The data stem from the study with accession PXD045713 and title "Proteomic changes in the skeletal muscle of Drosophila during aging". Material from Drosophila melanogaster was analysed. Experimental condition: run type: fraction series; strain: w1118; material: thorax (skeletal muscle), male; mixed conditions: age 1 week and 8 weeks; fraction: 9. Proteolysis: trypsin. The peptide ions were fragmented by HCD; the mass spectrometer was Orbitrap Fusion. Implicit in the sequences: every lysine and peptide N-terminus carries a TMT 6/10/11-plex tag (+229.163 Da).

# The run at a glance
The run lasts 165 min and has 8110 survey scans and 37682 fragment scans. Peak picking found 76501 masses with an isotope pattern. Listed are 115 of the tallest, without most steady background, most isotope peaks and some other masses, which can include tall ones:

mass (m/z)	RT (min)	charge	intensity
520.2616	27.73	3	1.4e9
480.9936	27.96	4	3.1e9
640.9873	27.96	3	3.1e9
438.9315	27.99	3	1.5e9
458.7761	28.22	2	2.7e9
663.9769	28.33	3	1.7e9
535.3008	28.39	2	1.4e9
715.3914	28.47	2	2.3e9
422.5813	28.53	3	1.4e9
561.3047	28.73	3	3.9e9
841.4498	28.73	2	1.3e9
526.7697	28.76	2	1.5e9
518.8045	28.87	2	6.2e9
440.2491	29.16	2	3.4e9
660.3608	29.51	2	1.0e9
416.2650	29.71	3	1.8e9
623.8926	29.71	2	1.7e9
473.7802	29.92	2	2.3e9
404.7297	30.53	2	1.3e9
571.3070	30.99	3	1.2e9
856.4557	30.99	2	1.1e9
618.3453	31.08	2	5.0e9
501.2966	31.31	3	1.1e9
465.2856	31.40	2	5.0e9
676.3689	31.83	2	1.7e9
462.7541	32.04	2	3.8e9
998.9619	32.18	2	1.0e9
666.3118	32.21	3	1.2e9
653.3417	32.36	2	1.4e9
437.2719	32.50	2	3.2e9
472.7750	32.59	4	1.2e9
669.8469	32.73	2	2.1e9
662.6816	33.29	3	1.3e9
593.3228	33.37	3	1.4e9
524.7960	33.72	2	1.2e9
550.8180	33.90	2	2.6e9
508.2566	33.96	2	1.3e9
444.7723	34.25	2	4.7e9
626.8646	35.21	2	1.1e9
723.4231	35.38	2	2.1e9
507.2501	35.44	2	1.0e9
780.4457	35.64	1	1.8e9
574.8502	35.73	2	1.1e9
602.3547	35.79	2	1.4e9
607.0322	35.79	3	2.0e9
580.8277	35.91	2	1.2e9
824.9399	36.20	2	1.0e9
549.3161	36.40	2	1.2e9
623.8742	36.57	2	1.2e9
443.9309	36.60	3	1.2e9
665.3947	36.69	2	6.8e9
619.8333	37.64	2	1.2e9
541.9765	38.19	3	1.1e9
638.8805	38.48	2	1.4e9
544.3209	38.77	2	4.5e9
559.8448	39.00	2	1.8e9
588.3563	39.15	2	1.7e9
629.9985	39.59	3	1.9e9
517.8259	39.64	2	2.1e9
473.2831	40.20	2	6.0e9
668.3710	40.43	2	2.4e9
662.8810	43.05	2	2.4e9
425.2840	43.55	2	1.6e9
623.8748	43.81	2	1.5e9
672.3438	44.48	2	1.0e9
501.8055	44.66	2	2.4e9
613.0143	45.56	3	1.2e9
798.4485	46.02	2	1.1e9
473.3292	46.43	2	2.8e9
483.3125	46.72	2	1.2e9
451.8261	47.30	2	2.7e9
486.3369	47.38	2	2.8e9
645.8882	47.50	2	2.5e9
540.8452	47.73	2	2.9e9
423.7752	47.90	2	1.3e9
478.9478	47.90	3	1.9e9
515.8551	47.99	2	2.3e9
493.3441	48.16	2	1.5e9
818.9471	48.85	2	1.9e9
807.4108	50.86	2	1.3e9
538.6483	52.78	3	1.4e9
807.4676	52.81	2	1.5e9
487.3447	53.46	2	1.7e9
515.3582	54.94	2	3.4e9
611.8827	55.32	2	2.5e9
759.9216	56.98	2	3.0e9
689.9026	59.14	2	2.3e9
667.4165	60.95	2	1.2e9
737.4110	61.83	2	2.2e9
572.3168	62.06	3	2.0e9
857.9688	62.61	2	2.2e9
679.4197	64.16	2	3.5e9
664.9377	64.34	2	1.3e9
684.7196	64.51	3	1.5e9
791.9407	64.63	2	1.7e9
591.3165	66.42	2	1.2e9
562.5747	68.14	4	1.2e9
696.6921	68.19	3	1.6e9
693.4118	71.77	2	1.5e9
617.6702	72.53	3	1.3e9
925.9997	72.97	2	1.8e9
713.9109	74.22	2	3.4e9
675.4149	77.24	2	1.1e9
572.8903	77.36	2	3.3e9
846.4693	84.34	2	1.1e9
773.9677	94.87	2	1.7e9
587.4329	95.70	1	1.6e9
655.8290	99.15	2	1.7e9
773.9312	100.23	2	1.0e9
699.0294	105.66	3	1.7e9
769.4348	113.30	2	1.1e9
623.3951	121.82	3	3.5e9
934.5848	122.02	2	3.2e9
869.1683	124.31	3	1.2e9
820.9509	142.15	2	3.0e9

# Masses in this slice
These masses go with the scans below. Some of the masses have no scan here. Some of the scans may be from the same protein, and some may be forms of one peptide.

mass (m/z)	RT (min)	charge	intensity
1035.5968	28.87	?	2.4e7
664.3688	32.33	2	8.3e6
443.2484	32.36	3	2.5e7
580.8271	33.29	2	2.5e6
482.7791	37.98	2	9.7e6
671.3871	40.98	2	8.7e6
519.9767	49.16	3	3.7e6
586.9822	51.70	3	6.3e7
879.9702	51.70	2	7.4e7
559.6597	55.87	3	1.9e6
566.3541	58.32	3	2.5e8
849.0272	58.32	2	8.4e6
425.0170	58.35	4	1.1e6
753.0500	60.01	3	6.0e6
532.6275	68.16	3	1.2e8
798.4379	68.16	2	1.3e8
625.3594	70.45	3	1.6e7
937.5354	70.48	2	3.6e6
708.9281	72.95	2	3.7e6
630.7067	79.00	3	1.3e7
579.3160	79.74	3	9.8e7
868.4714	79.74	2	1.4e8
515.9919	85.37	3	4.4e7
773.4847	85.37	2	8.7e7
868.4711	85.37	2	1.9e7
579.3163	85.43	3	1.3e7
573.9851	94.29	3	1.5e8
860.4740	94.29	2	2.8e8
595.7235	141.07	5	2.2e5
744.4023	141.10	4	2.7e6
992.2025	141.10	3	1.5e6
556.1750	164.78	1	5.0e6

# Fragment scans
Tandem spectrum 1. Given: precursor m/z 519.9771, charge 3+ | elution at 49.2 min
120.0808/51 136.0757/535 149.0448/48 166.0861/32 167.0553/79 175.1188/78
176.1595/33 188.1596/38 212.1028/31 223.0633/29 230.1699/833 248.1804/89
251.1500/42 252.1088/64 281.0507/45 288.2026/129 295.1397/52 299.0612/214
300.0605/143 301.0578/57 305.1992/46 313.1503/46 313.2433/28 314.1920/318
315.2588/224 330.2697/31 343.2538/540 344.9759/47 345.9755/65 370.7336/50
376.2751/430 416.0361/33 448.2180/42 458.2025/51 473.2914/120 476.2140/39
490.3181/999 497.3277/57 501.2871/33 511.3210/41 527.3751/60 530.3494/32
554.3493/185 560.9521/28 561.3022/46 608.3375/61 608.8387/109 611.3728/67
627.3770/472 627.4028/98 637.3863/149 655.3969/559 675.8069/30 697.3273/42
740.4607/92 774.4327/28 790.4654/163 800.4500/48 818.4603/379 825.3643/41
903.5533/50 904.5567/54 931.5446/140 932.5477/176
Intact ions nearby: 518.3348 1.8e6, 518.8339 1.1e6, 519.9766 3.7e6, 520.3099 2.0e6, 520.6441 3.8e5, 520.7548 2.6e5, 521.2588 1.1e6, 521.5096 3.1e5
Peaks accounted for: 490.3181 is y2+; 230.1699 is intact tag; 655.3969 is b5+; 343.2538 is b1+; 136.0757 is imm. Y; 627.3770 is y3+; 376.2751 is y1+; 818.4603 is b6+; 314.1920 is y3++; 315.2588 is a1+; 554.3493 is b4+; 790.4654 is a6+; 637.3863 is b5-H2O+; 931.5446 is b7+; 473.2914 is y2-NH3+; 627.4028 is a5+; 740.4607 is y4+; 252.1088 is int HN; 608.3375 is y9++; 497.3277 is b3+; 904.5567 is a7+ M+1; 370.7336 is y4++; 903.5533 is a7+; 800.4500 is b6-H2O+; 313.1503 is int PGGT; 251.1500 is int LH; 476.2140 is int PGGTY; 212.1028 is int PGG
Suggested sequence: LPGGTYLHNK (very high)
Source protein: Bomanin Bicipital 1 (BomBc1, Q9V8F5)

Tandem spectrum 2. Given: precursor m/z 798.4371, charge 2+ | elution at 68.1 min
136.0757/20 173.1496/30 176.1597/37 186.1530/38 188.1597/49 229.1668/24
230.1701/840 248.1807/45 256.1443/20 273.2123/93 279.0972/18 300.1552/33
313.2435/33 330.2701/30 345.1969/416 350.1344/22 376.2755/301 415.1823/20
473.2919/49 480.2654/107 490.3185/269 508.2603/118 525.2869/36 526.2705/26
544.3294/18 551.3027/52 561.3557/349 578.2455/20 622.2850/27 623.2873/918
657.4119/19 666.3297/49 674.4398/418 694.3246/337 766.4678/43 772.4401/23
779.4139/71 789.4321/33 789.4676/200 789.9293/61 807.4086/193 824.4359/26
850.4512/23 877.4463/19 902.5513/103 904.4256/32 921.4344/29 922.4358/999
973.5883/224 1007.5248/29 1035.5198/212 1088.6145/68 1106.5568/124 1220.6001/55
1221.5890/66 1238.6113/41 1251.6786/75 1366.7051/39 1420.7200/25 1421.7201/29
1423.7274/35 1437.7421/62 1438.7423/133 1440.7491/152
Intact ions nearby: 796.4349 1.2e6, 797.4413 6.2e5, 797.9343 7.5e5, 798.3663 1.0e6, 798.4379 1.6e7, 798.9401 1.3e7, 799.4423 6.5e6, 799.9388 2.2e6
Peaks accounted for: 922.4358 is b6+; 623.2873 is b3+; 230.1701 is intact tag; 674.4398 is y4+; 345.1969 is b1+; 561.3557 is y3+; 694.3246 is b4+; 376.2755 is y1+; 490.3185 is y2+; 973.5883 is y7+; 1035.5198 is b7+; 789.4676 is y5+; 807.4086 is b5+; 1106.5568 is b8+; 508.2603 is b2+; 480.2654 is a2+; 902.5513 is y6+; 1251.6786 is y9+; 779.4139 is a5+; 1088.6145 is y8+; 789.9293 is precursor-NH3++; 1220.6001 is b9+; 473.2919 is y2-NH3+; 666.3297 is a4+; 300.1552 is int DAL; 789.4321 is precursor-H2O++; 904.4256 is b6-H2O+; 1007.5248 is a7+; 772.4401 is y5-NH3+; 350.1344 is int YDA; 415.1823 is int DALD; 136.0757 is imm. Y; 657.4119 is y4-NH3+; 544.3294 is y3-NH3+; 279.0972 is int YD
Suggested sequence: DYDALDIANK (very high)
Source protein: IP17216p (RpL23a, A1A6X4)

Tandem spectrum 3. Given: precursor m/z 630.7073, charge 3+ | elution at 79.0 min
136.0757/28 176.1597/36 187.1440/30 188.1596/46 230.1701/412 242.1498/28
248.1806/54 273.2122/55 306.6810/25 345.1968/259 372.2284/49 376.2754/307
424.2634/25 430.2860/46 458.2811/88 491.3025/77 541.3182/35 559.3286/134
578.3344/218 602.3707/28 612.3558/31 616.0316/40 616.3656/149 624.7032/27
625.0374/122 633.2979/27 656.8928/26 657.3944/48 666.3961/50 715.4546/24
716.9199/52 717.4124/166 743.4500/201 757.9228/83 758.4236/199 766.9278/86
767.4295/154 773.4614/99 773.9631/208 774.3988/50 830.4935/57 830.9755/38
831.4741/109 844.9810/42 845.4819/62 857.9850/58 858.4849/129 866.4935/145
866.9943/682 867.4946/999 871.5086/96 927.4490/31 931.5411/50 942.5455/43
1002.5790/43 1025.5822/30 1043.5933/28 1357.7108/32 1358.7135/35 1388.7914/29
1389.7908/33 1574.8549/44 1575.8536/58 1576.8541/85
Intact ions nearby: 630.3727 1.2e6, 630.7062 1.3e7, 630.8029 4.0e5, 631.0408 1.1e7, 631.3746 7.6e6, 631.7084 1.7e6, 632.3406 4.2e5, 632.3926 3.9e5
Peaks accounted for: 230.1701 is intact tag; 376.2754 is y1+; 345.1968 is b1+; 578.3344 is y3+; 743.4500 is b5+; 717.4124 is y4-NH3+; 559.3286 is b3+; 625.0374 is precursor-NH3+++; 773.4614 is y12++; 871.5086 is b6+; 458.2811 is b2+; 757.9228 is b12++; 491.3025 is y2+; 830.4935 is y5-NH3+; 716.9199 is y11++; 666.3961 is y10++; 931.5411 is y6-NH3+; 657.3944 is y10-H2O++; 430.2860 is a2+; 1002.5790 is y7-NH3+; 942.5455 is b7+; 541.3182 is b3-H2O+; 612.3558 is b4-H2O+; 1025.5822 is b8-H2O+; 1043.5933 is b8+; 624.7032 is precursor-H2O+++; 656.8928 is b10++; 424.2634 is y5++; 715.4546 is a5+
Suggested sequence: DLTALQATIRSDK (very high)
Source protein: ATP synthase subunit O, mitochondrial (ATPsynO, Q24439)

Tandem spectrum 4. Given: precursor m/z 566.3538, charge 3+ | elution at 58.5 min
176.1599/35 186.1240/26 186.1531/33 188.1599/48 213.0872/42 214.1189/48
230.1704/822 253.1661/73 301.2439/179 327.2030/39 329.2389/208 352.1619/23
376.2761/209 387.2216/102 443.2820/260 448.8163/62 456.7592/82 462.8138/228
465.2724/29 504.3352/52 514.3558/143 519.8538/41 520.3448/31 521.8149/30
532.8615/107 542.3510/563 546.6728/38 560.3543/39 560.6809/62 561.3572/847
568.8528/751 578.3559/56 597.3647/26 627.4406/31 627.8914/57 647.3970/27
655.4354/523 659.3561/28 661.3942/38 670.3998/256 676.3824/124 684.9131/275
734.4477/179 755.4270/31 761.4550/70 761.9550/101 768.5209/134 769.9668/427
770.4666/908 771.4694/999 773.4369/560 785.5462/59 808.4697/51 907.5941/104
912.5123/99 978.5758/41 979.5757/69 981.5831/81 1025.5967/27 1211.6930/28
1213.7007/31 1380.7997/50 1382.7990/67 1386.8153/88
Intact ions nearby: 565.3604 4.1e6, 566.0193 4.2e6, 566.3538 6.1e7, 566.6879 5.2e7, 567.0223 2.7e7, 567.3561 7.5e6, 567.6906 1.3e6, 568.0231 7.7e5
Peaks accounted for: 561.3572 is y3+; 230.1704 is intact tag; 568.8528 is b8++; 542.3510 is b3+; 773.4369 is y5+; 655.4354 is b4+; 684.9131 is y10++; 443.2820 is b2+; 462.8138 is b6++; 376.2761 is y1+; 329.2389 is b1+; 301.2439 is a1+; 514.3558 is a3+; 768.5209 is b5+; 676.3824 is y4+; 907.5941 is b6-NH3+; 387.2216 is y5++; 912.5123 is y6-NH3+; 456.7592 is y6-NH3++; 560.6809 is precursor-NH3+++; 627.8914 is y9++; 578.3559 is y8++; 504.3352 is y2+; 214.1189 is int NV; 213.0872 is int PD; 560.3543 is precursor-H2O+++; 327.2030 is int NVL; 661.3942 is b10++; 755.4270 is y5-H2O+; 627.4406 is a4+; 521.8149 is y7++; 465.2724 is y6++; 659.3561 is y4-NH3+; 1025.5967 is y7-NH3+; 597.3647 is b9++; 186.1240 is int NV-CO
Suggested sequence: VNVLIRPDGQK (very high)
Source protein: IP17216p (RpL23a, A1A6X4)

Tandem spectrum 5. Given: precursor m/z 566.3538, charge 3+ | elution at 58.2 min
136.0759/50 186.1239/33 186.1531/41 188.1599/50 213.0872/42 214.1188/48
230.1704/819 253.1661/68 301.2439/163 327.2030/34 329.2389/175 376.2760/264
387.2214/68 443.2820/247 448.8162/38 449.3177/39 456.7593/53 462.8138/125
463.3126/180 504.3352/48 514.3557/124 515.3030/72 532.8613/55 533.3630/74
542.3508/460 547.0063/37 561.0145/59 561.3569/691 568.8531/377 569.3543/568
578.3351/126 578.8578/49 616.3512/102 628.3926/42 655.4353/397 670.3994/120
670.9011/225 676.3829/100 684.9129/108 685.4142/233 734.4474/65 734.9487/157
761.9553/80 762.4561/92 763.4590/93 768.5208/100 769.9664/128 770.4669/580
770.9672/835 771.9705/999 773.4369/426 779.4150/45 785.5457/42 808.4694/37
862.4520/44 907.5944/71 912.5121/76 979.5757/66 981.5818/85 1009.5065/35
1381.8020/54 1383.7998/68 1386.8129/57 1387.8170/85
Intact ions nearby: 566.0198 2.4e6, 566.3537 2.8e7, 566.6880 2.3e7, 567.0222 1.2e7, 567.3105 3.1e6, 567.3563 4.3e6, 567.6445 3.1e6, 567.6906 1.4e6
Same precursor as scan 4 and at about the same time. Shared peaks include that scan's b8++, y1+, y2+, y3+, y4+, y5+, y5++ and y10++.
Peaks accounted for: 230.1704 is intact tag; 561.3569 is y3+; 569.3543 is y8-H2O++; 542.3508 is b3+; 773.4369 is y5+; 655.4353 is b4+; 568.8531 is b8++; 376.2760 is y1+; 443.2820 is b2+; 329.2389 is b1+; 301.2439 is a1+; 462.8138 is b6++; 514.3557 is a3+; 684.9129 is y10++; 676.3829 is y4+; 768.5208 is b5+; 912.5121 is y6-NH3+; 907.5944 is b6-NH3+; 387.2214 is y5++; 456.7593 is y6-NH3++; 214.1188 is int NV; 504.3352 is y2+; 213.0872 is int PD; 327.2030 is int NVL; 186.1239 is int NV-CO
Suggested sequence: VNVLIRPDGQK (very high)
Source protein: IP17216p (RpL23a, A1A6X4)

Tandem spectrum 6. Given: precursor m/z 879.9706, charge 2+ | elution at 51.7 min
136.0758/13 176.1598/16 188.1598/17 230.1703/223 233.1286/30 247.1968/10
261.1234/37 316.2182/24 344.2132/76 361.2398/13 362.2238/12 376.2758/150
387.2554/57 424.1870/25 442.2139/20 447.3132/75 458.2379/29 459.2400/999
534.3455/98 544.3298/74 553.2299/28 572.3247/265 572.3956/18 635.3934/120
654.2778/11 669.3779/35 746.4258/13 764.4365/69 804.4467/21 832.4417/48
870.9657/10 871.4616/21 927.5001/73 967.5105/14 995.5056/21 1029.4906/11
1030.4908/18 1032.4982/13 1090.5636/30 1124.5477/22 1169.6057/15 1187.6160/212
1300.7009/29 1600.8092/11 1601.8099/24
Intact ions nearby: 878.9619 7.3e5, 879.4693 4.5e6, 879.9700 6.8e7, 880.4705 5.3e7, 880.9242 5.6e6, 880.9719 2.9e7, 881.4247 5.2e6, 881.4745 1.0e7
Peaks accounted for: 459.2400 is b2+; 572.3247 is b3+; 230.1703 is intact tag; 1187.6160 is y8+; 376.2758 is y1+; 635.3934 is y4+; 534.3455 is y3+; 344.2132 is b1+; 447.3132 is y2+; 544.3298 is a3+; 927.5001 is y6+; 764.4365 is y5+; 832.4417 is b5+; 261.1234 is int PY; 669.3779 is b4+; 233.1286 is int PY-CO; 1090.5636 is y7+; 1300.7009 is y9+; 553.2299 is int PYYE; 424.1870 is int PYY; 316.2182 is a1+; 1124.5477 is b7+; 995.5056 is b6+; 871.4616 is precursor-NH3++; 804.4467 is a5+; 442.2139 is b2-NH3+; 1169.6057 is y8-H2O+; 967.5105 is a6+; 746.4258 is y5-H2O+; 136.0758 is imm. Y; 654.2778 is int PYYET; 870.9657 is precursor-H2O++
Suggested sequence: NDIPYYETSAK (very high)
Source protein: Ras-related protein Rab7 (Rab7, O76742)

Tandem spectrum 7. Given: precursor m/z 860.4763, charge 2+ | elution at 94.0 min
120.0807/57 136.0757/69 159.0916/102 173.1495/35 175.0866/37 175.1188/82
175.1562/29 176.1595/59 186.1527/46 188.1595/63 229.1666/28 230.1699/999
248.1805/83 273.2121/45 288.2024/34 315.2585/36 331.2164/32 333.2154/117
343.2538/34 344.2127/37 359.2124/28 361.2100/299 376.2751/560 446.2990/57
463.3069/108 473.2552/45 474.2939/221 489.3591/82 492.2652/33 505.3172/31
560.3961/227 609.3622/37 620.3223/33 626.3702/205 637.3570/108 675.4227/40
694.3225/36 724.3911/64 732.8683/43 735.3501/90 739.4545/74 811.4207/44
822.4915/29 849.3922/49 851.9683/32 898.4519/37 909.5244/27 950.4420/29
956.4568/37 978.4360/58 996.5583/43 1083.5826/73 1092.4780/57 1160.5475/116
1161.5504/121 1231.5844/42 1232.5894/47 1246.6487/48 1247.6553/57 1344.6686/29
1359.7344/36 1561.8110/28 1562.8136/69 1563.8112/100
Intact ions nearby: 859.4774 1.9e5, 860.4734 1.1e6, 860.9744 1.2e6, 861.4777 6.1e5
Peaks accounted for: 230.1699 is intact tag; 376.2751 is y1+; 361.2100 is b1+; 560.3961 is y3+; 474.2939 is b2+; 1161.5504 is b8+ M+1; 333.2154 is a1+; 1160.5475 is b8+; 637.3570 is b3+; 489.3591 is y2+; 1083.5826 is y8+; 136.0757 is imm. Y; 724.3911 is b4+; 120.0807 is imm. F; 446.2990 is a2+; 1247.6553 is y9+ M+1; 1246.6487 is y9+; 1232.5894 is b9+ M+1; 811.4207 is b5+; 996.5583 is y7+; 1231.5844 is b9+; 675.4227 is y4+; 898.4519 is b6+; 609.3622 is a3+; 1359.7344 is y10+; 1344.6686 is b10+; 822.4915 is y5+; 909.5244 is y6+
Suggested sequence: MLYSSSFDALK (very high)
Source protein: Cofilin/actin-depolymerizing factor homolog (tsr, P45594)

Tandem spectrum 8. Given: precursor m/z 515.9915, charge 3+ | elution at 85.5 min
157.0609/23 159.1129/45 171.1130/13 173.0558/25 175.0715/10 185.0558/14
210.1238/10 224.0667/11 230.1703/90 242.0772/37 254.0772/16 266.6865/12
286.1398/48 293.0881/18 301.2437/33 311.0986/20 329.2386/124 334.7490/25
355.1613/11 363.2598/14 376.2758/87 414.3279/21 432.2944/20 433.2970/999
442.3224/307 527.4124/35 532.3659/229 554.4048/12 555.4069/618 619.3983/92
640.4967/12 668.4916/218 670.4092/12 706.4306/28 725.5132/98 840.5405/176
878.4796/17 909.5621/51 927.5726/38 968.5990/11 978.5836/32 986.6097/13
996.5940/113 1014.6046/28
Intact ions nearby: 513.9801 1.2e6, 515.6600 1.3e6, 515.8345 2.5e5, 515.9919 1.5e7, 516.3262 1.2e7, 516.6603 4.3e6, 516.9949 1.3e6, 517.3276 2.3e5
Peaks accounted for: 433.2970 is y2+; 555.4069 is b3+; 442.3224 is b2+; 532.3659 is y3+; 668.4916 is b4+; 840.5405 is b6+; 329.2386 is b1+; 996.5940 is b8-H2O+; 725.5132 is b5+; 619.3983 is y4+; 230.1703 is intact tag; 376.2758 is y1+; 909.5621 is b7-H2O+; 286.1398 is int LGD; 927.5726 is b7+; 527.4124 is a3+; 301.2437 is a1+; 706.4306 is y5+; 1014.6046 is b8+; 173.0558 is int GD; 157.0609 is int SS-H2O; 414.3279 is a2+; 878.4796 is y7+; 171.1130 is int LG; 986.6097 is a8+; 640.4967 is a4+; 266.6865 is y3++; 175.0715 is int SS
Suggested sequence: VIILGDSSVGK (very high)
Source protein: Ras-related protein Rab7 (Rab7, O76742)

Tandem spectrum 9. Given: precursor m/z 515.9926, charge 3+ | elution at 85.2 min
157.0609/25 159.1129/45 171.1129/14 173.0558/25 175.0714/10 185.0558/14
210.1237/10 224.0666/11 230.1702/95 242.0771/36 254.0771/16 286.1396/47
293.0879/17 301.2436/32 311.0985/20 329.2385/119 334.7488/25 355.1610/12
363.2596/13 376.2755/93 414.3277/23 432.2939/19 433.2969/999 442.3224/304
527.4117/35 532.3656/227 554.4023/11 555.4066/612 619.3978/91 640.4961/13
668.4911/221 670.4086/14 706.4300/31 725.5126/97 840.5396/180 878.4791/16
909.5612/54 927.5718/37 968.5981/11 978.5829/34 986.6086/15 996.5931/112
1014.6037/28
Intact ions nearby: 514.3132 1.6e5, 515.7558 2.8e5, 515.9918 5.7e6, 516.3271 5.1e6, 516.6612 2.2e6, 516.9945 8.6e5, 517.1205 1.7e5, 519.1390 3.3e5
The same precursor as scan 8 and at about the same time. Recurring here: scan 8's b7+, b8+, y1+, y2+, y3+, y4+, y5+ and y7+.
Peaks accounted for: 433.2969 is y2+; 555.4066 is b3+; 442.3224 is b2+; 532.3656 is y3+; 668.4911 is b4+; 840.5396 is b6+; 329.2385 is b1+; 996.5931 is b8-H2O+; 725.5126 is b5+; 230.1702 is intact tag; 376.2755 is y1+; 619.3978 is y4+; 909.5612 is b7-H2O+; 286.1396 is int LGD; 927.5718 is b7+; 527.4117 is a3+; 301.2436 is a1+; 706.4300 is y5+; 1014.6037 is b8+; 173.0558 is int GD; 157.0609 is int SS-H2O; 414.3277 is a2+; 878.4791 is y7+; 986.6086 is a8+; 171.1129 is int LG; 640.4961 is a4+; 175.0714 is int SS
Suggested sequence: VIILGDSSVGK (very high)
Source protein: Ras-related protein Rab7 (Rab7, O76742)

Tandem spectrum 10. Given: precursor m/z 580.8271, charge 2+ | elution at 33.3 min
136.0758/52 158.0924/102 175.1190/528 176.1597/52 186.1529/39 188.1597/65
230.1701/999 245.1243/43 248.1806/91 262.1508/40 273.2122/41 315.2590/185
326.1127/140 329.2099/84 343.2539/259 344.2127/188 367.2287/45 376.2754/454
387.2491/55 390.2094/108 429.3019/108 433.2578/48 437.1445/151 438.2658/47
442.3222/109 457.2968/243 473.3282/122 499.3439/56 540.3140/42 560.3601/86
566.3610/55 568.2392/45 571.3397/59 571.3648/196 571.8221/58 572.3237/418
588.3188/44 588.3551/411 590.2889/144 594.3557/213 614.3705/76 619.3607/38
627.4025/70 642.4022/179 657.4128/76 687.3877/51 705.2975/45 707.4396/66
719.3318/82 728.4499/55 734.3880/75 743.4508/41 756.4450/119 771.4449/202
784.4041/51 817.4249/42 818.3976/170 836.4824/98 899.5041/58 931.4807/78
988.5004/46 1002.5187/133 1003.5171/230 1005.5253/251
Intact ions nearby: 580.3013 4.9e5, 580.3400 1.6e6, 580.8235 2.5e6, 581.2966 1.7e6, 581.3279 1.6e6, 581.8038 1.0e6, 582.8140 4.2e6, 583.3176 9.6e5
Peaks accounted for: 230.1701 is intact tag; 175.1190 is y1+; 343.2539 is b1+; 771.4449 is b5+; 571.3648 is b3+; 315.2590 is a1+; 642.4022 is b4+; 818.3976 is y7+; 590.2889 is y5+; 442.3222 is b2+; 390.2094 is y3+; 158.0924 is y1-NH3+; 719.3318 is y6+; 571.8221 is precursor-H2O++; 899.5041 is b6+; 245.1243 is y2-NH3+; 743.4508 is a5+; 262.1508 is y2+
Suggested sequence: LVEAEQSR (very high)
Source protein: KIF-binding protein (CG14043, Q9VMX1)

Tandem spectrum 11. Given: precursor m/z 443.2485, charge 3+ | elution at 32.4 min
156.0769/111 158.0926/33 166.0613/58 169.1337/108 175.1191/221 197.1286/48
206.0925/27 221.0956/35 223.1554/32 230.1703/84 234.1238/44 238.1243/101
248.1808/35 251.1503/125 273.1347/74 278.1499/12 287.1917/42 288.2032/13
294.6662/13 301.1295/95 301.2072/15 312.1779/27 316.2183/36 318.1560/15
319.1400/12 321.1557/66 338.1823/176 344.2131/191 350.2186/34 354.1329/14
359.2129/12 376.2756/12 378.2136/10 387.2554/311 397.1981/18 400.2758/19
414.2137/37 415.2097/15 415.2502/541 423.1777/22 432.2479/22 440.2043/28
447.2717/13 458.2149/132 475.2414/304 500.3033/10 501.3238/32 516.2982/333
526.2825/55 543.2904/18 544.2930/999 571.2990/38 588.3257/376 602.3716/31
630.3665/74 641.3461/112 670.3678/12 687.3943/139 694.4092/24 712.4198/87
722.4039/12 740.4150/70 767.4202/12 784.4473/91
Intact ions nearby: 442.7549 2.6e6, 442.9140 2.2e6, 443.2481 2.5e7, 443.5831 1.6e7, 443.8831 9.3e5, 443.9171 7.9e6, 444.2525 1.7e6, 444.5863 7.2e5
Peaks accounted for: 544.2930 is b4+; 415.2502 is b3+; 588.3257 is y4+; 516.2982 is a4+; 387.2554 is a3+; 475.2414 is y3+; 175.1191 is y1+; 344.2131 is b2+; 338.1823 is y2+; 687.3943 is y5+; 458.2149 is y3-NH3+; 251.1503 is int IH; 641.3461 is b5+; 169.1337 is int PV-CO; 238.1243 is y3++; 301.1295 is int HY; 784.4473 is y6+; 712.4198 is a6+; 230.1703 is intact tag; 273.1347 is int HY-CO; 740.4150 is b6+; 321.1557 is y2-NH3+; 526.2825 is b4-H2O+; 197.1286 is int PV; 287.1917 is b1+; 571.2990 is y4-NH3+; 414.2137 is int IHY; 316.2183 is a2+; 350.2186 is int VIH; 158.0926 is y1-NH3+; 223.1554 is int IH-CO; 447.2717 is int PVIH; 294.6662 is y4++; 670.3678 is y5-NH3+; 767.4202 is y6-NH3+; 722.4039 is b6-H2O+
Suggested sequence: GGAEPVIHYR (very high)
Source protein: Probable cytochrome P450 12c1, mitochondrial (Cyp12c1, Q9VVR9)

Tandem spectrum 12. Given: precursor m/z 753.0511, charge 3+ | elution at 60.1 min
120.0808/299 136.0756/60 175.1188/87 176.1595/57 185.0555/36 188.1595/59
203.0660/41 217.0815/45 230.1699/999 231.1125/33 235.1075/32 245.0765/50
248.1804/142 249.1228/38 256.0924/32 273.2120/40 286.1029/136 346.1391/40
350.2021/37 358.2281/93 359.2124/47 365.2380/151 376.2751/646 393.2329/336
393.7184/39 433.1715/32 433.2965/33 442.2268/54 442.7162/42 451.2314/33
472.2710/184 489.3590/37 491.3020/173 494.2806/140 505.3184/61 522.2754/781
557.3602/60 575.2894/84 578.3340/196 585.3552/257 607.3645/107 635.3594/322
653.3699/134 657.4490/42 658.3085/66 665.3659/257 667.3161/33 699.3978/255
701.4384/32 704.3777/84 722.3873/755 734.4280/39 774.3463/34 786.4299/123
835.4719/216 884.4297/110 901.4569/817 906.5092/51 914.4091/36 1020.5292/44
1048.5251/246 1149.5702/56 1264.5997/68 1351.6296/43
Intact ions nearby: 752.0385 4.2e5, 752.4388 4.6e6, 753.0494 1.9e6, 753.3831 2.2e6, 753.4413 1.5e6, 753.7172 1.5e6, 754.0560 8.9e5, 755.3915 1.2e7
Peaks accounted for: 230.1699 is intact tag; 901.4569 is b6+; 722.3873 is y5+; 376.2751 is y1+; 120.0808 is imm. F; 585.3552 is b3+; 665.3659 is y4+; 699.3978 is b4+; 1048.5251 is b7+; 835.4719 is y6+; 578.3340 is y3+; 472.2710 is b2+; 491.3020 is y2+; 786.4299 is b5+; 884.4297 is b6-NH3+; 358.2281 is b1+; 704.3777 is y5-H2O+; 1264.5997 is b9+; 557.3602 is a3+; 1149.5702 is b8+; 906.5092 is y7+; 217.0815 is int TD; 1020.5292 is a7+; 1351.6296 is b10+; 203.0660 is int SD; 249.1228 is int FT; 185.0555 is int SD-H2O; 231.1125 is int FT-H2O
Suggested sequence: QNLNSDFTDSALGSSDK (very high)
Source protein: RE11181p (CG18633, Q8SXK9)

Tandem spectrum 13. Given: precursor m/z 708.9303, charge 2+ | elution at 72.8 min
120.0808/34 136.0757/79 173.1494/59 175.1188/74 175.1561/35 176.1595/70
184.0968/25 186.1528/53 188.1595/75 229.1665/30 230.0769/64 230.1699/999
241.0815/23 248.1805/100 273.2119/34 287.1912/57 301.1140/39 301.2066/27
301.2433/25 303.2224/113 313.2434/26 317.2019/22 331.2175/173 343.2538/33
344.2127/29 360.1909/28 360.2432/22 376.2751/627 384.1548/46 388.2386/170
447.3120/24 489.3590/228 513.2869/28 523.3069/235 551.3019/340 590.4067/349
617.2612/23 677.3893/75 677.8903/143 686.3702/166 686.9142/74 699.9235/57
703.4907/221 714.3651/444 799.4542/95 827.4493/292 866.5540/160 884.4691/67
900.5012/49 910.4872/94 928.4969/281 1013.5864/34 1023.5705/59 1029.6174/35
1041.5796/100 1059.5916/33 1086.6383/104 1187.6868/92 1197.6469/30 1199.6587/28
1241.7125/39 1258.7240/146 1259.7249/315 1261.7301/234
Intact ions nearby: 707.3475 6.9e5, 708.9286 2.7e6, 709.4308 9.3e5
Peaks accounted for: 230.1699 is intact tag; 376.2751 is y1+; 714.3651 is b4+; 590.4067 is y3+; 551.3019 is b3+; 827.4493 is b5+; 928.4969 is b6+; 523.3069 is a3+; 489.3590 is y2+; 703.4907 is y4+; 331.2175 is b1+; 388.2386 is b2+; 686.3702 is a4+; 866.5540 is y5+; 303.2224 is a1+; 1086.6383 is y7+; 1041.5796 is b7+; 799.4542 is a5+; 910.4872 is b6-H2O+; 136.0757 is imm. Y; 1023.5705 is b7-H2O+; 699.9235 is precursor-H2O++; 900.5012 is a6+; 384.1548 is int GYY; 1029.6174 is y6+; 1013.5864 is a7+; 360.2432 is a2+
Suggested sequence: TGYYLTIK (very high)
Source protein: ATP-dependent RNA helicase DHX15 homolog (Dhx15, Q7K3M5)

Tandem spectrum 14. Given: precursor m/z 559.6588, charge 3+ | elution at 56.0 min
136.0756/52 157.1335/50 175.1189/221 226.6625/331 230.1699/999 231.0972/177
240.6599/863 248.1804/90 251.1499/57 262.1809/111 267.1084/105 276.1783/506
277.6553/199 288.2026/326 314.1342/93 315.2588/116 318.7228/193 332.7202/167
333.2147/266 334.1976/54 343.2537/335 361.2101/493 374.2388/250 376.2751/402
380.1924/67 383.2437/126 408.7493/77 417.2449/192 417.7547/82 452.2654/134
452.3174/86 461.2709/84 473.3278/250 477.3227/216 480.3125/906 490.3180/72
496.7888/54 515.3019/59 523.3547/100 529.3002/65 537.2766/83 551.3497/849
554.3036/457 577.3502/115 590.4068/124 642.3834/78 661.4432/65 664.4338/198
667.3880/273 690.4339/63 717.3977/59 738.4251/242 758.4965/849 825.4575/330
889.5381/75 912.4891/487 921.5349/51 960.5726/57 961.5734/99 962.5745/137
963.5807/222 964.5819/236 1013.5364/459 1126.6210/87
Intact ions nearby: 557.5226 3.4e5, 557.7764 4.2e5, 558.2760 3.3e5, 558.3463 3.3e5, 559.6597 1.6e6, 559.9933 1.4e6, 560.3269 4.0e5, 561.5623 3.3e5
Peaks accounted for: 230.1699 is intact tag; 480.3125 is b2+; 240.6599 is b2++; 551.3497 is b3+; 276.1783 is b3++; 912.4891 is y8+; 1013.5364 is y9+; 554.3036 is y4+; 343.2537 is b1+; 825.4575 is y7+; 288.2026 is y2+; 667.3880 is y5+; 374.2388 is b5-H2O++; 738.4251 is y6+; 175.1189 is y1+; 277.6553 is y4++; 664.4338 is b4+; 417.2449 is y3+; 332.7202 is b4++; 383.2437 is b5++; 315.2588 is a1+; 267.1084 is int HE; 523.3547 is a3+; 1126.6210 is y10+; 452.3174 is a2+; 461.2709 is b7-H2O++; 537.2766 is y4-NH3+; 417.7547 is b6-H2O++; 380.1924 is int LHE; 251.1499 is int LH; 334.1976 is y5++; 496.7888 is b8-H2O++; 921.5349 is b7-H2O+
Suggested sequence: LHALTSSALHELR (very high)
Source protein: Uncharacterized protein, isoform E (AAF47782, B7Z0B2)

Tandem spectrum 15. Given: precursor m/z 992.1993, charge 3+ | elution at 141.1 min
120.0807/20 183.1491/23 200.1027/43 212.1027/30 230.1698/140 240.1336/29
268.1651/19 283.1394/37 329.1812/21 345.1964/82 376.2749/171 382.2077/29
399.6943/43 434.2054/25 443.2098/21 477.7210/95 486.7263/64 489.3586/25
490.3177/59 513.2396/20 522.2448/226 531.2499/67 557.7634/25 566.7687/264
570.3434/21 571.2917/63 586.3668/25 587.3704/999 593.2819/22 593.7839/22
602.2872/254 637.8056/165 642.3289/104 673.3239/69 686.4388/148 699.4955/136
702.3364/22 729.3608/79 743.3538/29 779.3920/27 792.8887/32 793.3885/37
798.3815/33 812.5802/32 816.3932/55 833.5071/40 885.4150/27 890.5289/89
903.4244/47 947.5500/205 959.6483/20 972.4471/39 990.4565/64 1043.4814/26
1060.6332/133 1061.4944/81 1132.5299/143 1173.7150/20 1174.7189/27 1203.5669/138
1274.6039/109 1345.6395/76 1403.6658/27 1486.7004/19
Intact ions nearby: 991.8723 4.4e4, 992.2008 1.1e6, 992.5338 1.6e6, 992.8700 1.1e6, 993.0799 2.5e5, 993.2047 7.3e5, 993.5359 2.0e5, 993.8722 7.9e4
Peaks accounted for: 587.3704 is y3+; 947.5500 is y7+; 376.2749 is y1+; 686.4388 is y4+; 1132.5299 is b10+; 230.1698 is intact tag; 1203.5669 is b11+; 1060.6332 is y8+; 1274.6039 is b12+; 642.3289 is b4+; 890.5289 is y6+; 345.1964 is b1+; 1061.4944 is b9+; 729.3608 is b5+; 1345.6395 is b13+; 990.4565 is b8+; 571.2917 is b3+; 490.3177 is y2+; 816.3932 is b6+; 903.4244 is b7+; 200.1027 is int AQ; 833.5071 is y5+; 972.4471 is b8-H2O+; 798.3815 is b6-H2O+; 212.1027 is int PN; 885.4150 is b7-H2O+; 1174.7189 is y9+ M+1; 1043.4814 is b9-H2O+; 570.3434 is y3-NH3+; 329.1812 is int AGTV; 120.0807 is imm. F; 1173.7150 is y9+
Suggested sequence: DPEASSSSAAAAAGTVAQILGGFVPNK (very high)
Source protein: ATP-dependent RNA helicase DHX15 homolog (Dhx15, Q7K3M5)

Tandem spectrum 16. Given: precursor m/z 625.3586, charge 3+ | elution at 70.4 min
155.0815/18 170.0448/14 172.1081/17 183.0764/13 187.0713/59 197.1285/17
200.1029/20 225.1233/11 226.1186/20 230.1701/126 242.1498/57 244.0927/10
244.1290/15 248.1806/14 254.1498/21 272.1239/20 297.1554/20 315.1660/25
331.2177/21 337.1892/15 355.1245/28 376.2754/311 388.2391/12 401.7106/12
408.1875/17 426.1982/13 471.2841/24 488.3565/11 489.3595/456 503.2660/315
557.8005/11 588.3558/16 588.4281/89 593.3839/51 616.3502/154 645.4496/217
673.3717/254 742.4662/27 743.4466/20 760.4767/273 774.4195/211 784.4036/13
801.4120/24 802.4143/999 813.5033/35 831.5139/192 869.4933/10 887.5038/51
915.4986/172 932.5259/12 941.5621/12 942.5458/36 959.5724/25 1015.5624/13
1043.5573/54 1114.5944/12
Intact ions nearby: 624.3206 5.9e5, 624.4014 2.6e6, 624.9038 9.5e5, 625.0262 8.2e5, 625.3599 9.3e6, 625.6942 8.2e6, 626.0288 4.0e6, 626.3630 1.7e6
Peaks accounted for: 802.4143 is b6+; 489.3595 is y2+; 503.2660 is b3+; 376.2754 is y1+; 760.4767 is y5+; 673.3717 is b5+; 645.4496 is y4+; 774.4195 is a6+; 831.5139 is y6+; 915.4986 is b7+; 616.3502 is b4+; 230.1701 is intact tag; 588.4281 is y3+; 187.0713 is int GE; 242.1498 is int IQ; 1043.5573 is b8+; 887.5038 is a7+; 942.5458 is y7-NH3+; 813.5033 is y6-H2O+; 742.4662 is y5-H2O+; 959.5724 is y7+; 471.2841 is y7-H2O++; 331.2177 is b1+; 200.1029 is int QA; 272.1239 is int DGV; 743.4466 is y5-NH3+; 172.1081 is int QA-CO; 588.3558 is a4+; 1015.5624 is a8+; 784.4036 is b6-H2O+; 1114.5944 is b9+; 388.2391 is b2+; 941.5621 is y7-H2O+; 244.0927 is int ADG
Suggested sequence: TGDIGEIQADGVLK (very high)
Source protein: long-chain-fatty-acid--CoA ligase (Acsl, A0A0B4KFE4)

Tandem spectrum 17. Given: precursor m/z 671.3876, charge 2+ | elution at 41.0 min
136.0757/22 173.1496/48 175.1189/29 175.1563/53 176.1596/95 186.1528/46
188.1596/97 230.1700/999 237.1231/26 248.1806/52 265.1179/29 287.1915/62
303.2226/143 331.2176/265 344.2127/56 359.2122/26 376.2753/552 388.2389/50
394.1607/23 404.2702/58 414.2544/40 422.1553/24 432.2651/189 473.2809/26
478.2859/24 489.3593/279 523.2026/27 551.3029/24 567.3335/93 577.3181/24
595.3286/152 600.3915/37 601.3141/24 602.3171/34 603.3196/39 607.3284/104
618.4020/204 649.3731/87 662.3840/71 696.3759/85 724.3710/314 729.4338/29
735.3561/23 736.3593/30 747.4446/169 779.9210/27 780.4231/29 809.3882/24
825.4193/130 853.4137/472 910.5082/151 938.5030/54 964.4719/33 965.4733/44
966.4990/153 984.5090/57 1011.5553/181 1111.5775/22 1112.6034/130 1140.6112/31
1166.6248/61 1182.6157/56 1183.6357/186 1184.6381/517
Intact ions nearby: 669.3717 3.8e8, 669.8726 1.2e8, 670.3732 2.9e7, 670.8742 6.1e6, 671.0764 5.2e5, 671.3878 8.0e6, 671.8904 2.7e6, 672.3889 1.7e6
Peaks accounted for: 230.1700 is intact tag; 376.2753 is y1+; 853.4137 is b5+; 724.3710 is b4+; 489.3593 is y2+; 331.2176 is b1+; 618.4020 is y3+; 432.2651 is b2+; 1011.5553 is y6+; 747.4446 is y4+; 966.4990 is b6+; 595.3286 is b3+; 910.5082 is y5+; 303.2226 is a1+; 825.4193 is a5+; 567.3335 is a3+; 696.3759 is a4+; 662.3840 is precursor-H2O++; 404.2702 is a2+; 938.5030 is a6+; 414.2544 is b2-H2O+; 600.3915 is y3-H2O+; 729.4338 is y4-H2O+; 265.1179 is int TY; 523.2026 is int TYEE; 237.1231 is int TY-CO; 577.3181 is b3-H2O+; 422.1553 is int YEE; 394.1607 is int TYE; 136.0757 is imm. Y
Suggested sequence: TTYEEIK (very high)
Source protein: Cofilin/actin-depolymerizing factor homolog (tsr, P45594)

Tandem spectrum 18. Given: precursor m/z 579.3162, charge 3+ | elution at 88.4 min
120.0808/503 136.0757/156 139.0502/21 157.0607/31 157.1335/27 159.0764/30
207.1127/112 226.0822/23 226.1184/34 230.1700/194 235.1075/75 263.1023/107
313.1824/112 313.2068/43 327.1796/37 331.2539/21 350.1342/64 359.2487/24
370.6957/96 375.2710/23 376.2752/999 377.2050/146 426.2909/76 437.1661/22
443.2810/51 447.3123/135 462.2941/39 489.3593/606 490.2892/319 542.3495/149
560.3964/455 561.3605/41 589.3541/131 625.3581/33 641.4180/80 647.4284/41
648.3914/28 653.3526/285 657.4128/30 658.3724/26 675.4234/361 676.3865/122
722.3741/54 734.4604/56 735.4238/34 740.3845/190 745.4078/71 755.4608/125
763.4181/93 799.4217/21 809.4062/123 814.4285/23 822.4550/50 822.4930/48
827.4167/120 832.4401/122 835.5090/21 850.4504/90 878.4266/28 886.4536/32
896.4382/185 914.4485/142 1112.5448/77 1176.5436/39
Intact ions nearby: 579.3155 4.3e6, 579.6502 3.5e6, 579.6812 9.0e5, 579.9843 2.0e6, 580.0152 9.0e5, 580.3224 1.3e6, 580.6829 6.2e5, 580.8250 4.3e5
Against scan 7, the neutral mass is about 15.99 Da heavier. Shared peaks include scan 7's y1+, y2+, y3+, y4+ and y5+. Shifted by that mass: that scan's b1+ to 377.2050, b2+ to 490.2892, b3+ to 653.3526, b4+ to 740.3845, b5+ to 827.4167.
Peaks accounted for: 376.2752 is y1+; 489.3593 is y2+; 120.0808 is imm. F; 560.3964 is y3+; 675.4234 is y4+; 490.2892 is b2+; 653.3526 is b3+; 230.1700 is intact tag; 740.3845 is b4+; 896.4382 is b6-H2O+; 136.0757 is imm. Y; 377.2050 is b1+; 914.4485 is b6+; 589.3541 is b3-CH4SO+; 809.4062 is b5-H2O+; 676.3865 is b4-CH4SO+; 827.4167 is b5+; 207.1127 is int SF-CO; 263.1023 is int FD; 763.4181 is b5-CH4SO+; 850.4504 is b6-CH4SO+; 1112.5448 is b8-CH4SO+; 426.2909 is b2-CH4SO+; 235.1075 is int SF; 350.1342 is int SFD; 722.3741 is b4-H2O+; 822.4930 is y5+; 1176.5436 is b8+; 462.2941 is a2+; 625.3581 is a3+; 886.4536 is a6+; 657.4128 is y4-H2O+; 359.2487 is y1-NH3+; 437.1661 is int SSFD; 799.4217 is a5+
Suggested sequence: M[Oxidation]LYSSSFDALK (very high)
Source protein: Cofilin/actin-depolymerizing factor homolog (tsr, P45594)

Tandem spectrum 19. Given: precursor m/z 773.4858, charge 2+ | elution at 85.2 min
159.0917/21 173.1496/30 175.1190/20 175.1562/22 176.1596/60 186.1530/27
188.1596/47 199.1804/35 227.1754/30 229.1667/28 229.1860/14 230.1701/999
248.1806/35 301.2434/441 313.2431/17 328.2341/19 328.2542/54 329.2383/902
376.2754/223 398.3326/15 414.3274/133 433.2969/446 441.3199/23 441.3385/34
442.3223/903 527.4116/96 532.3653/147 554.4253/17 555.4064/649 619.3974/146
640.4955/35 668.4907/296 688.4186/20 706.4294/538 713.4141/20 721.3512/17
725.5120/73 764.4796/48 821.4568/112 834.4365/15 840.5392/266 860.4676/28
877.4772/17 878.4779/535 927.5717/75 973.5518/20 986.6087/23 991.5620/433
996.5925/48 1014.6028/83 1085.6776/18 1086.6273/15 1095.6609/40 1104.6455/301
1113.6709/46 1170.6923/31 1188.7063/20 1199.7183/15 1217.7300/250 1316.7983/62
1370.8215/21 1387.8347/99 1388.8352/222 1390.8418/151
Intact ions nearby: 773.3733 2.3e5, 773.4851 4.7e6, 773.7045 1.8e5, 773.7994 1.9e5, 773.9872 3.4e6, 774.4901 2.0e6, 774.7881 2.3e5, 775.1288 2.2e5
Same neutral mass as scan 9, in a different charge state and at about the same time. Shared peaks include scan 9's b7+, b8+, y1+, y2+, y3+, y4+, y5+ and y7+.
Peaks accounted for: 230.1701 is intact tag; 442.3223 is b2+; 329.2383 is b1+; 555.4064 is b3+; 706.4294 is y5+; 878.4779 is y7+; 433.2969 is y2+; 301.2434 is a1+; 991.5620 is y8+; 1104.6455 is y9+; 668.4907 is b4+; 840.5392 is b6+; 1217.7300 is y10+; 376.2754 is y1+; 532.3653 is y3+; 619.3974 is y4+; 414.3274 is a2+; 821.4568 is y6+; 527.4116 is a3+; 1014.6028 is b8+; 927.5717 is b7+; 725.5120 is b5+; 764.4796 is precursor-H2O++; 996.5925 is b8-H2O+; 1113.6709 is b9+; 1095.6609 is b9-H2O+; 199.1804 is int II-CO; 640.4955 is a4+; 1170.6923 is b10+; 227.1754 is int II; 860.4676 is y7-H2O+; 986.6087 is a8+; 688.4186 is y5-H2O+; 973.5518 is y8-H2O+; 1085.6776 is a9+; 1086.6273 is y9-H2O+; 1199.7183 is y10-H2O+
Suggested sequence: VIILGDSSVGK (very high)
Source protein: Ras-related protein Rab7 (Rab7, O76742)

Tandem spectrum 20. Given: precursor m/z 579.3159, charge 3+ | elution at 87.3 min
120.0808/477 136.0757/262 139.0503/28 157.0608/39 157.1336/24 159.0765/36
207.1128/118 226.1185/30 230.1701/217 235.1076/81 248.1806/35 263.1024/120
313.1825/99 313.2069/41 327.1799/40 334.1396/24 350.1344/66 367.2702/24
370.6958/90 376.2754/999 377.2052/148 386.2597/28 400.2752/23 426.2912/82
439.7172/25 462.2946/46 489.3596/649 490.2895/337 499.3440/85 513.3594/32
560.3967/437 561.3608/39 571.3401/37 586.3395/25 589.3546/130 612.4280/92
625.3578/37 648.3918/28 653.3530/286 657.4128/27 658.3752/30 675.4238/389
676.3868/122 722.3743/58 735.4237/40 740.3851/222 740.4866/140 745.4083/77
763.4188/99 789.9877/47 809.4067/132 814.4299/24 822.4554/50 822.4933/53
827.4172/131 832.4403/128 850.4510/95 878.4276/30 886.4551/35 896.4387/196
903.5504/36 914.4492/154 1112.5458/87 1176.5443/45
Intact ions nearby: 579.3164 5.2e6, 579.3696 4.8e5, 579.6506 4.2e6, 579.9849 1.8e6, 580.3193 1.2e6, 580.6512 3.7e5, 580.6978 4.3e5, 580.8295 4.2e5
Same precursor as scan 18. The peaks in common include that scan's b5+, b6+, b8+, y1+, y2+, y3+, y4+ and y5+.
Peaks accounted for: 376.2754 is y1+; 489.3596 is y2+; 120.0808 is imm. F; 560.3967 is y3+; 675.4238 is y4+; 490.2895 is b2+; 653.3530 is b3+; 136.0757 is imm. Y; 740.3851 is b4+; 230.1701 is intact tag; 896.4387 is b6-H2O+; 914.4492 is b6+; 377.2052 is b1+; 809.4067 is b5-H2O+; 827.4172 is b5+; 589.3546 is b3-CH4SO+; 676.3868 is b4-CH4SO+; 263.1024 is int FD; 207.1128 is int SF-CO; 763.4188 is b5-CH4SO+; 850.4510 is b6-CH4SO+; 1112.5458 is b8-CH4SO+; 426.2912 is b2-CH4SO+; 235.1076 is int SF; 350.1344 is int SFD; 722.3743 is b4-H2O+; 822.4933 is y5+; 462.2946 is a2+; 1176.5443 is b8+; 625.3578 is a3+; 886.4551 is a6+; 657.4128 is y4-H2O+; 334.1396 is int FDA
Suggested sequence: M[Oxidation]LYSSSFDALK (very high)
Source protein: Cofilin/actin-depolymerizing factor homolog (tsr, P45594)

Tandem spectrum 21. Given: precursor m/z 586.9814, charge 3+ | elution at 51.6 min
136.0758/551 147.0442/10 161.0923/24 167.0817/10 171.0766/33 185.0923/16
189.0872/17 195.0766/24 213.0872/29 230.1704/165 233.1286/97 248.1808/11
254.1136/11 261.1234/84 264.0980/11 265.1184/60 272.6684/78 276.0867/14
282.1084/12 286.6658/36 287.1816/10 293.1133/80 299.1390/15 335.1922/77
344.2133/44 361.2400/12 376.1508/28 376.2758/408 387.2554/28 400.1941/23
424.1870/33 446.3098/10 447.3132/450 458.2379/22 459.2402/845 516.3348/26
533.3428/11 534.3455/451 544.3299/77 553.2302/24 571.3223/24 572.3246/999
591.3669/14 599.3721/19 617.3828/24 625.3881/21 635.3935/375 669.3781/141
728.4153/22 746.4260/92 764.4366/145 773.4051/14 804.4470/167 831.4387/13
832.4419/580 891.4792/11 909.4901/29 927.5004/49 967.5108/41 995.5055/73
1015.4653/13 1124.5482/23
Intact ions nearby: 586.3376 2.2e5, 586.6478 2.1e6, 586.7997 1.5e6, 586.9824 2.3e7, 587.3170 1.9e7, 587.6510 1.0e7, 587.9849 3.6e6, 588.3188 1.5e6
Same neutral mass as scan 6, at another charge and at about the same time. Shared peaks include that scan's b6+, b7+, y1+, y2+, y3+, y4+, y5+ and y6+.
Peaks accounted for: 572.3246 is b3+; 459.2402 is b2+; 832.4419 is b5+; 136.0758 is imm. Y; 534.3455 is y3+; 447.3132 is y2+; 376.2758 is y1+; 635.3935 is y4+; 804.4470 is a5+; 230.1704 is intact tag; 764.4366 is y5+; 669.3781 is b4+; 233.1286 is int PY-CO; 746.4260 is y5-H2O+; 261.1234 is int PY; 293.1133 is int YE; 544.3299 is a3+; 995.5055 is b6+; 265.1184 is int YE-CO; 927.5004 is y6+; 344.2133 is b1+; 967.5108 is a6+; 424.1870 is int PYY; 171.0766 is int TS-H2O; 909.4901 is y6-H2O+; 516.3348 is y3-H2O+; 617.3828 is y4-H2O+; 161.0923 is int TS-CO; 553.2302 is int PYYE; 1124.5482 is b7+; 189.0872 is int TS
Suggested sequence: NDIPYYETSAK (very high)
Source protein: Ras-related protein Rab7 (Rab7, O76742)

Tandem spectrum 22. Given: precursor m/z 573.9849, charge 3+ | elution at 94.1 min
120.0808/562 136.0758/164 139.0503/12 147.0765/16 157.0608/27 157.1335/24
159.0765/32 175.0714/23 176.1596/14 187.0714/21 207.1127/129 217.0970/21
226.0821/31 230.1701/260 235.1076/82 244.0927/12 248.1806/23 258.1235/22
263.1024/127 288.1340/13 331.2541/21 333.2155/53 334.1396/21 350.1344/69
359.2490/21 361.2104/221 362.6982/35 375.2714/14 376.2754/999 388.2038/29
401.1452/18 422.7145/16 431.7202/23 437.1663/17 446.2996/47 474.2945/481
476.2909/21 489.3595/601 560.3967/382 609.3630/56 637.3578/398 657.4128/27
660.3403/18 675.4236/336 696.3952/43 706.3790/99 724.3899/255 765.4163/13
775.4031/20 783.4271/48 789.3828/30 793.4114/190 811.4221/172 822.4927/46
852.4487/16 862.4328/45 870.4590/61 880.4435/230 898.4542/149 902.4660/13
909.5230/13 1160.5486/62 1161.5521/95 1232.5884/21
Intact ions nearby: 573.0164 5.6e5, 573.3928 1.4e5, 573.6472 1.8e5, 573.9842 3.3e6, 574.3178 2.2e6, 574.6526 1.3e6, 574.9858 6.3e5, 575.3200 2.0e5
Same neutral mass as scan 7, at another charge and at about the same time. The peaks in common include scan 7's b6+, b8+, y1+, y2+, y3+, y4+, y5+ and y6+.
Peaks accounted for: 376.2754 is y1+; 489.3595 is y2+; 120.0808 is imm. F; 474.2945 is b2+; 637.3578 is b3+; 560.3967 is y3+; 675.4236 is y4+; 230.1701 is intact tag; 724.3899 is b4+; 880.4435 is b6-H2O+; 361.2104 is b1+; 793.4114 is b5-H2O+; 811.4221 is b5+; 136.0758 is imm. Y; 898.4542 is b6+; 207.1127 is int SF-CO; 263.1024 is int FD; 706.3790 is b4-H2O+; 235.1076 is int SF; 350.1344 is int SFD; 1160.5486 is b8+; 870.4590 is a6+; 609.3630 is a3+; 333.2155 is a1+; 783.4271 is a5+; 446.2996 is a2+; 822.4927 is y5+; 696.3952 is a4+; 159.0765 is int DA-CO; 657.4128 is y4-H2O+; 157.0608 is int SS-H2O; 175.0714 is int SS; 187.0714 is int DA; 334.1396 is int FDA; 217.0970 is int SF-H2O; 359.2490 is y1-NH3+; 437.1663 is int SSFD; 147.0765 is int SS-CO; 909.5230 is y6+
Suggested sequence: MLYSSSFDALK (very high)
Source protein: Cofilin/actin-depolymerizing factor homolog (tsr, P45594)

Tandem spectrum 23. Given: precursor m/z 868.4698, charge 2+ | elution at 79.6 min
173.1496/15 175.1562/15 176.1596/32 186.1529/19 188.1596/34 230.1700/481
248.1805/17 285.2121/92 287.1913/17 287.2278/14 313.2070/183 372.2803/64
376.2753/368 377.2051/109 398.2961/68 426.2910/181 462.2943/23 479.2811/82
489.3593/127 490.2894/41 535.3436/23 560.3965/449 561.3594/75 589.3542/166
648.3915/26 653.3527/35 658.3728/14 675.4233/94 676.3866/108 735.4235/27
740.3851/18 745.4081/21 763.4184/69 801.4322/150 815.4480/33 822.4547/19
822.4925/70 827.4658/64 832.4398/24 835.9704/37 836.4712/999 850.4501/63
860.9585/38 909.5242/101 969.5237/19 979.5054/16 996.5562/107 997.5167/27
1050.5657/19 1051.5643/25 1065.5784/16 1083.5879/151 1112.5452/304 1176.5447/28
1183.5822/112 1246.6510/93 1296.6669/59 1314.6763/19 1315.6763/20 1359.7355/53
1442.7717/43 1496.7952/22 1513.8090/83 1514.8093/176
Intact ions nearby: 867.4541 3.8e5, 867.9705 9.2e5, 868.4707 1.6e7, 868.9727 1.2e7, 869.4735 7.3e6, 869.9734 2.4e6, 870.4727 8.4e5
The same neutral mass as scan 20, at another charge, but 8 min earlier. Shared peaks include scan 20's b3+, b4+, b8+, y1+, y2+, y3+, y4+ and y5+.
Peaks accounted for: 836.4712 is precursor-CH4SO++; 230.1700 is intact tag; 560.3965 is y3+; 376.2753 is y1+; 1112.5452 is b8-CH4SO+; 426.2910 is b2-CH4SO+; 589.3542 is b3-CH4SO+; 1083.5879 is y8+; 489.3593 is y2+; 1183.5822 is b9-CH4SO+; 377.2051 is b1+; 676.3866 is b4-CH4SO+; 996.5562 is y7+; 909.5242 is y6+; 675.4233 is y4+; 1246.6510 is y9+; 822.4925 is y5+; 763.4184 is b5-CH4SO+; 850.4501 is b6-CH4SO+; 1296.6669 is b10-CH4SO+; 1359.7355 is y10+; 490.2894 is b2+; 653.3527 is b3+; 1176.5447 is b8+; 997.5167 is b7-CH4SO+; 462.2943 is a2+; 740.3851 is b4+; 1065.5784 is y8-H2O+
Suggested sequence: M[Oxidation]LYSSSFDALK (very high)
Source protein: Cofilin/actin-depolymerizing factor homolog (tsr, P45594)

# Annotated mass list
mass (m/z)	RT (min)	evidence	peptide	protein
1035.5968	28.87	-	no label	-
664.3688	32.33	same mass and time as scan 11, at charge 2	GGAEPVIHYR	Cyp12c1
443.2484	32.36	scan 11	GGAEPVIHYR	Cyp12c1
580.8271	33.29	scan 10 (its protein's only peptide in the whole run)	LVEAEQSR	CG14043 (rests on one peptide)
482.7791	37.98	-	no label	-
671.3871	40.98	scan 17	TTYEEIK	tsr
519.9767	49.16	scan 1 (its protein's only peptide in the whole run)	LPGGTYLHNK	BomBc1 (rests on one peptide)
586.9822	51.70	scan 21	NDIPYYETSAK	Rab7
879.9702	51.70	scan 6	NDIPYYETSAK	Rab7
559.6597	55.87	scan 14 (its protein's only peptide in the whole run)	LHALTSSALHELR	Uncharacterized protein, isoform E (B7Z0B2) (rests on one peptide)
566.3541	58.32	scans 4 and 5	VNVLIRPDGQK	RpL23a
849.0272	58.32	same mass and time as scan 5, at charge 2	VNVLIRPDGQK	RpL23a
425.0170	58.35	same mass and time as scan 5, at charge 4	VNVLIRPDGQK	RpL23a
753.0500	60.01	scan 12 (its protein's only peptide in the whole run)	QNLNSDFTDSALGSSDK	RE11181p (Q8SXK9) (rests on one peptide)
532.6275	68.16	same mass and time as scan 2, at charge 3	DYDALDIANK	RpL23a
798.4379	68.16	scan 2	DYDALDIANK	RpL23a
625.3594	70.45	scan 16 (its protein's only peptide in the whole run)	TGDIGEIQADGVLK	Acsl (rests on one peptide)
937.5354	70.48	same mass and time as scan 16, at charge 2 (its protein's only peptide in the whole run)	TGDIGEIQADGVLK	Acsl (rests on one peptide)
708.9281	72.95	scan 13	TGYYLTIK	Dhx15
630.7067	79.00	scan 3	DLTALQATIRSDK	ATPsynO
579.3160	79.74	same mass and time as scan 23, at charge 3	M[Oxidation]LYSSSFDALK	tsr
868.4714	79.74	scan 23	M[Oxidation]LYSSSFDALK	tsr
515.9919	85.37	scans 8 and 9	VIILGDSSVGK	Rab7
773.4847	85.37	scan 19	VIILGDSSVGK	Rab7
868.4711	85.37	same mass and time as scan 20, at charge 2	M[Oxidation]LYSSSFDALK	tsr
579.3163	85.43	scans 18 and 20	M[Oxidation]LYSSSFDALK	tsr
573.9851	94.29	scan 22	MLYSSSFDALK	tsr
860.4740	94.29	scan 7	MLYSSSFDALK	tsr
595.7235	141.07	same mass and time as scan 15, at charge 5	DPEASSSSAAAAAGTVAQILGGFVPNK	Dhx15
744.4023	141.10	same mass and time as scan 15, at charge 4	DPEASSSSAAAAAGTVAQILGGFVPNK	Dhx15
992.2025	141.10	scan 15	DPEASSSSAAAAAGTVAQILGGFVPNK	Dhx15
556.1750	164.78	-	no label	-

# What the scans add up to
- Scans 2, 4 and 5: 2 peptides of IP17216p (RpL23a, A1A6X4). These scans cover residues 237-247 and 256-265 of its 269 residues.
- Scans 6, 8, 9, 19 and 21: 2 peptides of Ras-related protein Rab7 (Rab7, O76742). These scans cover residues 11-21 and 147-157 of its 207 residues.
- Scans 7, 17, 18, 20, 22 and 23: 2 peptides of Cofilin/actin-depolymerizing factor homolog (tsr, P45594). These scans cover residues 13-19 and 105-115 of its 148 residues.
- Scans 13 and 15: 2 peptides of ATP-dependent RNA helicase DHX15 homolog (Dhx15, Q7K3M5). These scans cover residues 19-45 and 640-647 of its 729 residues.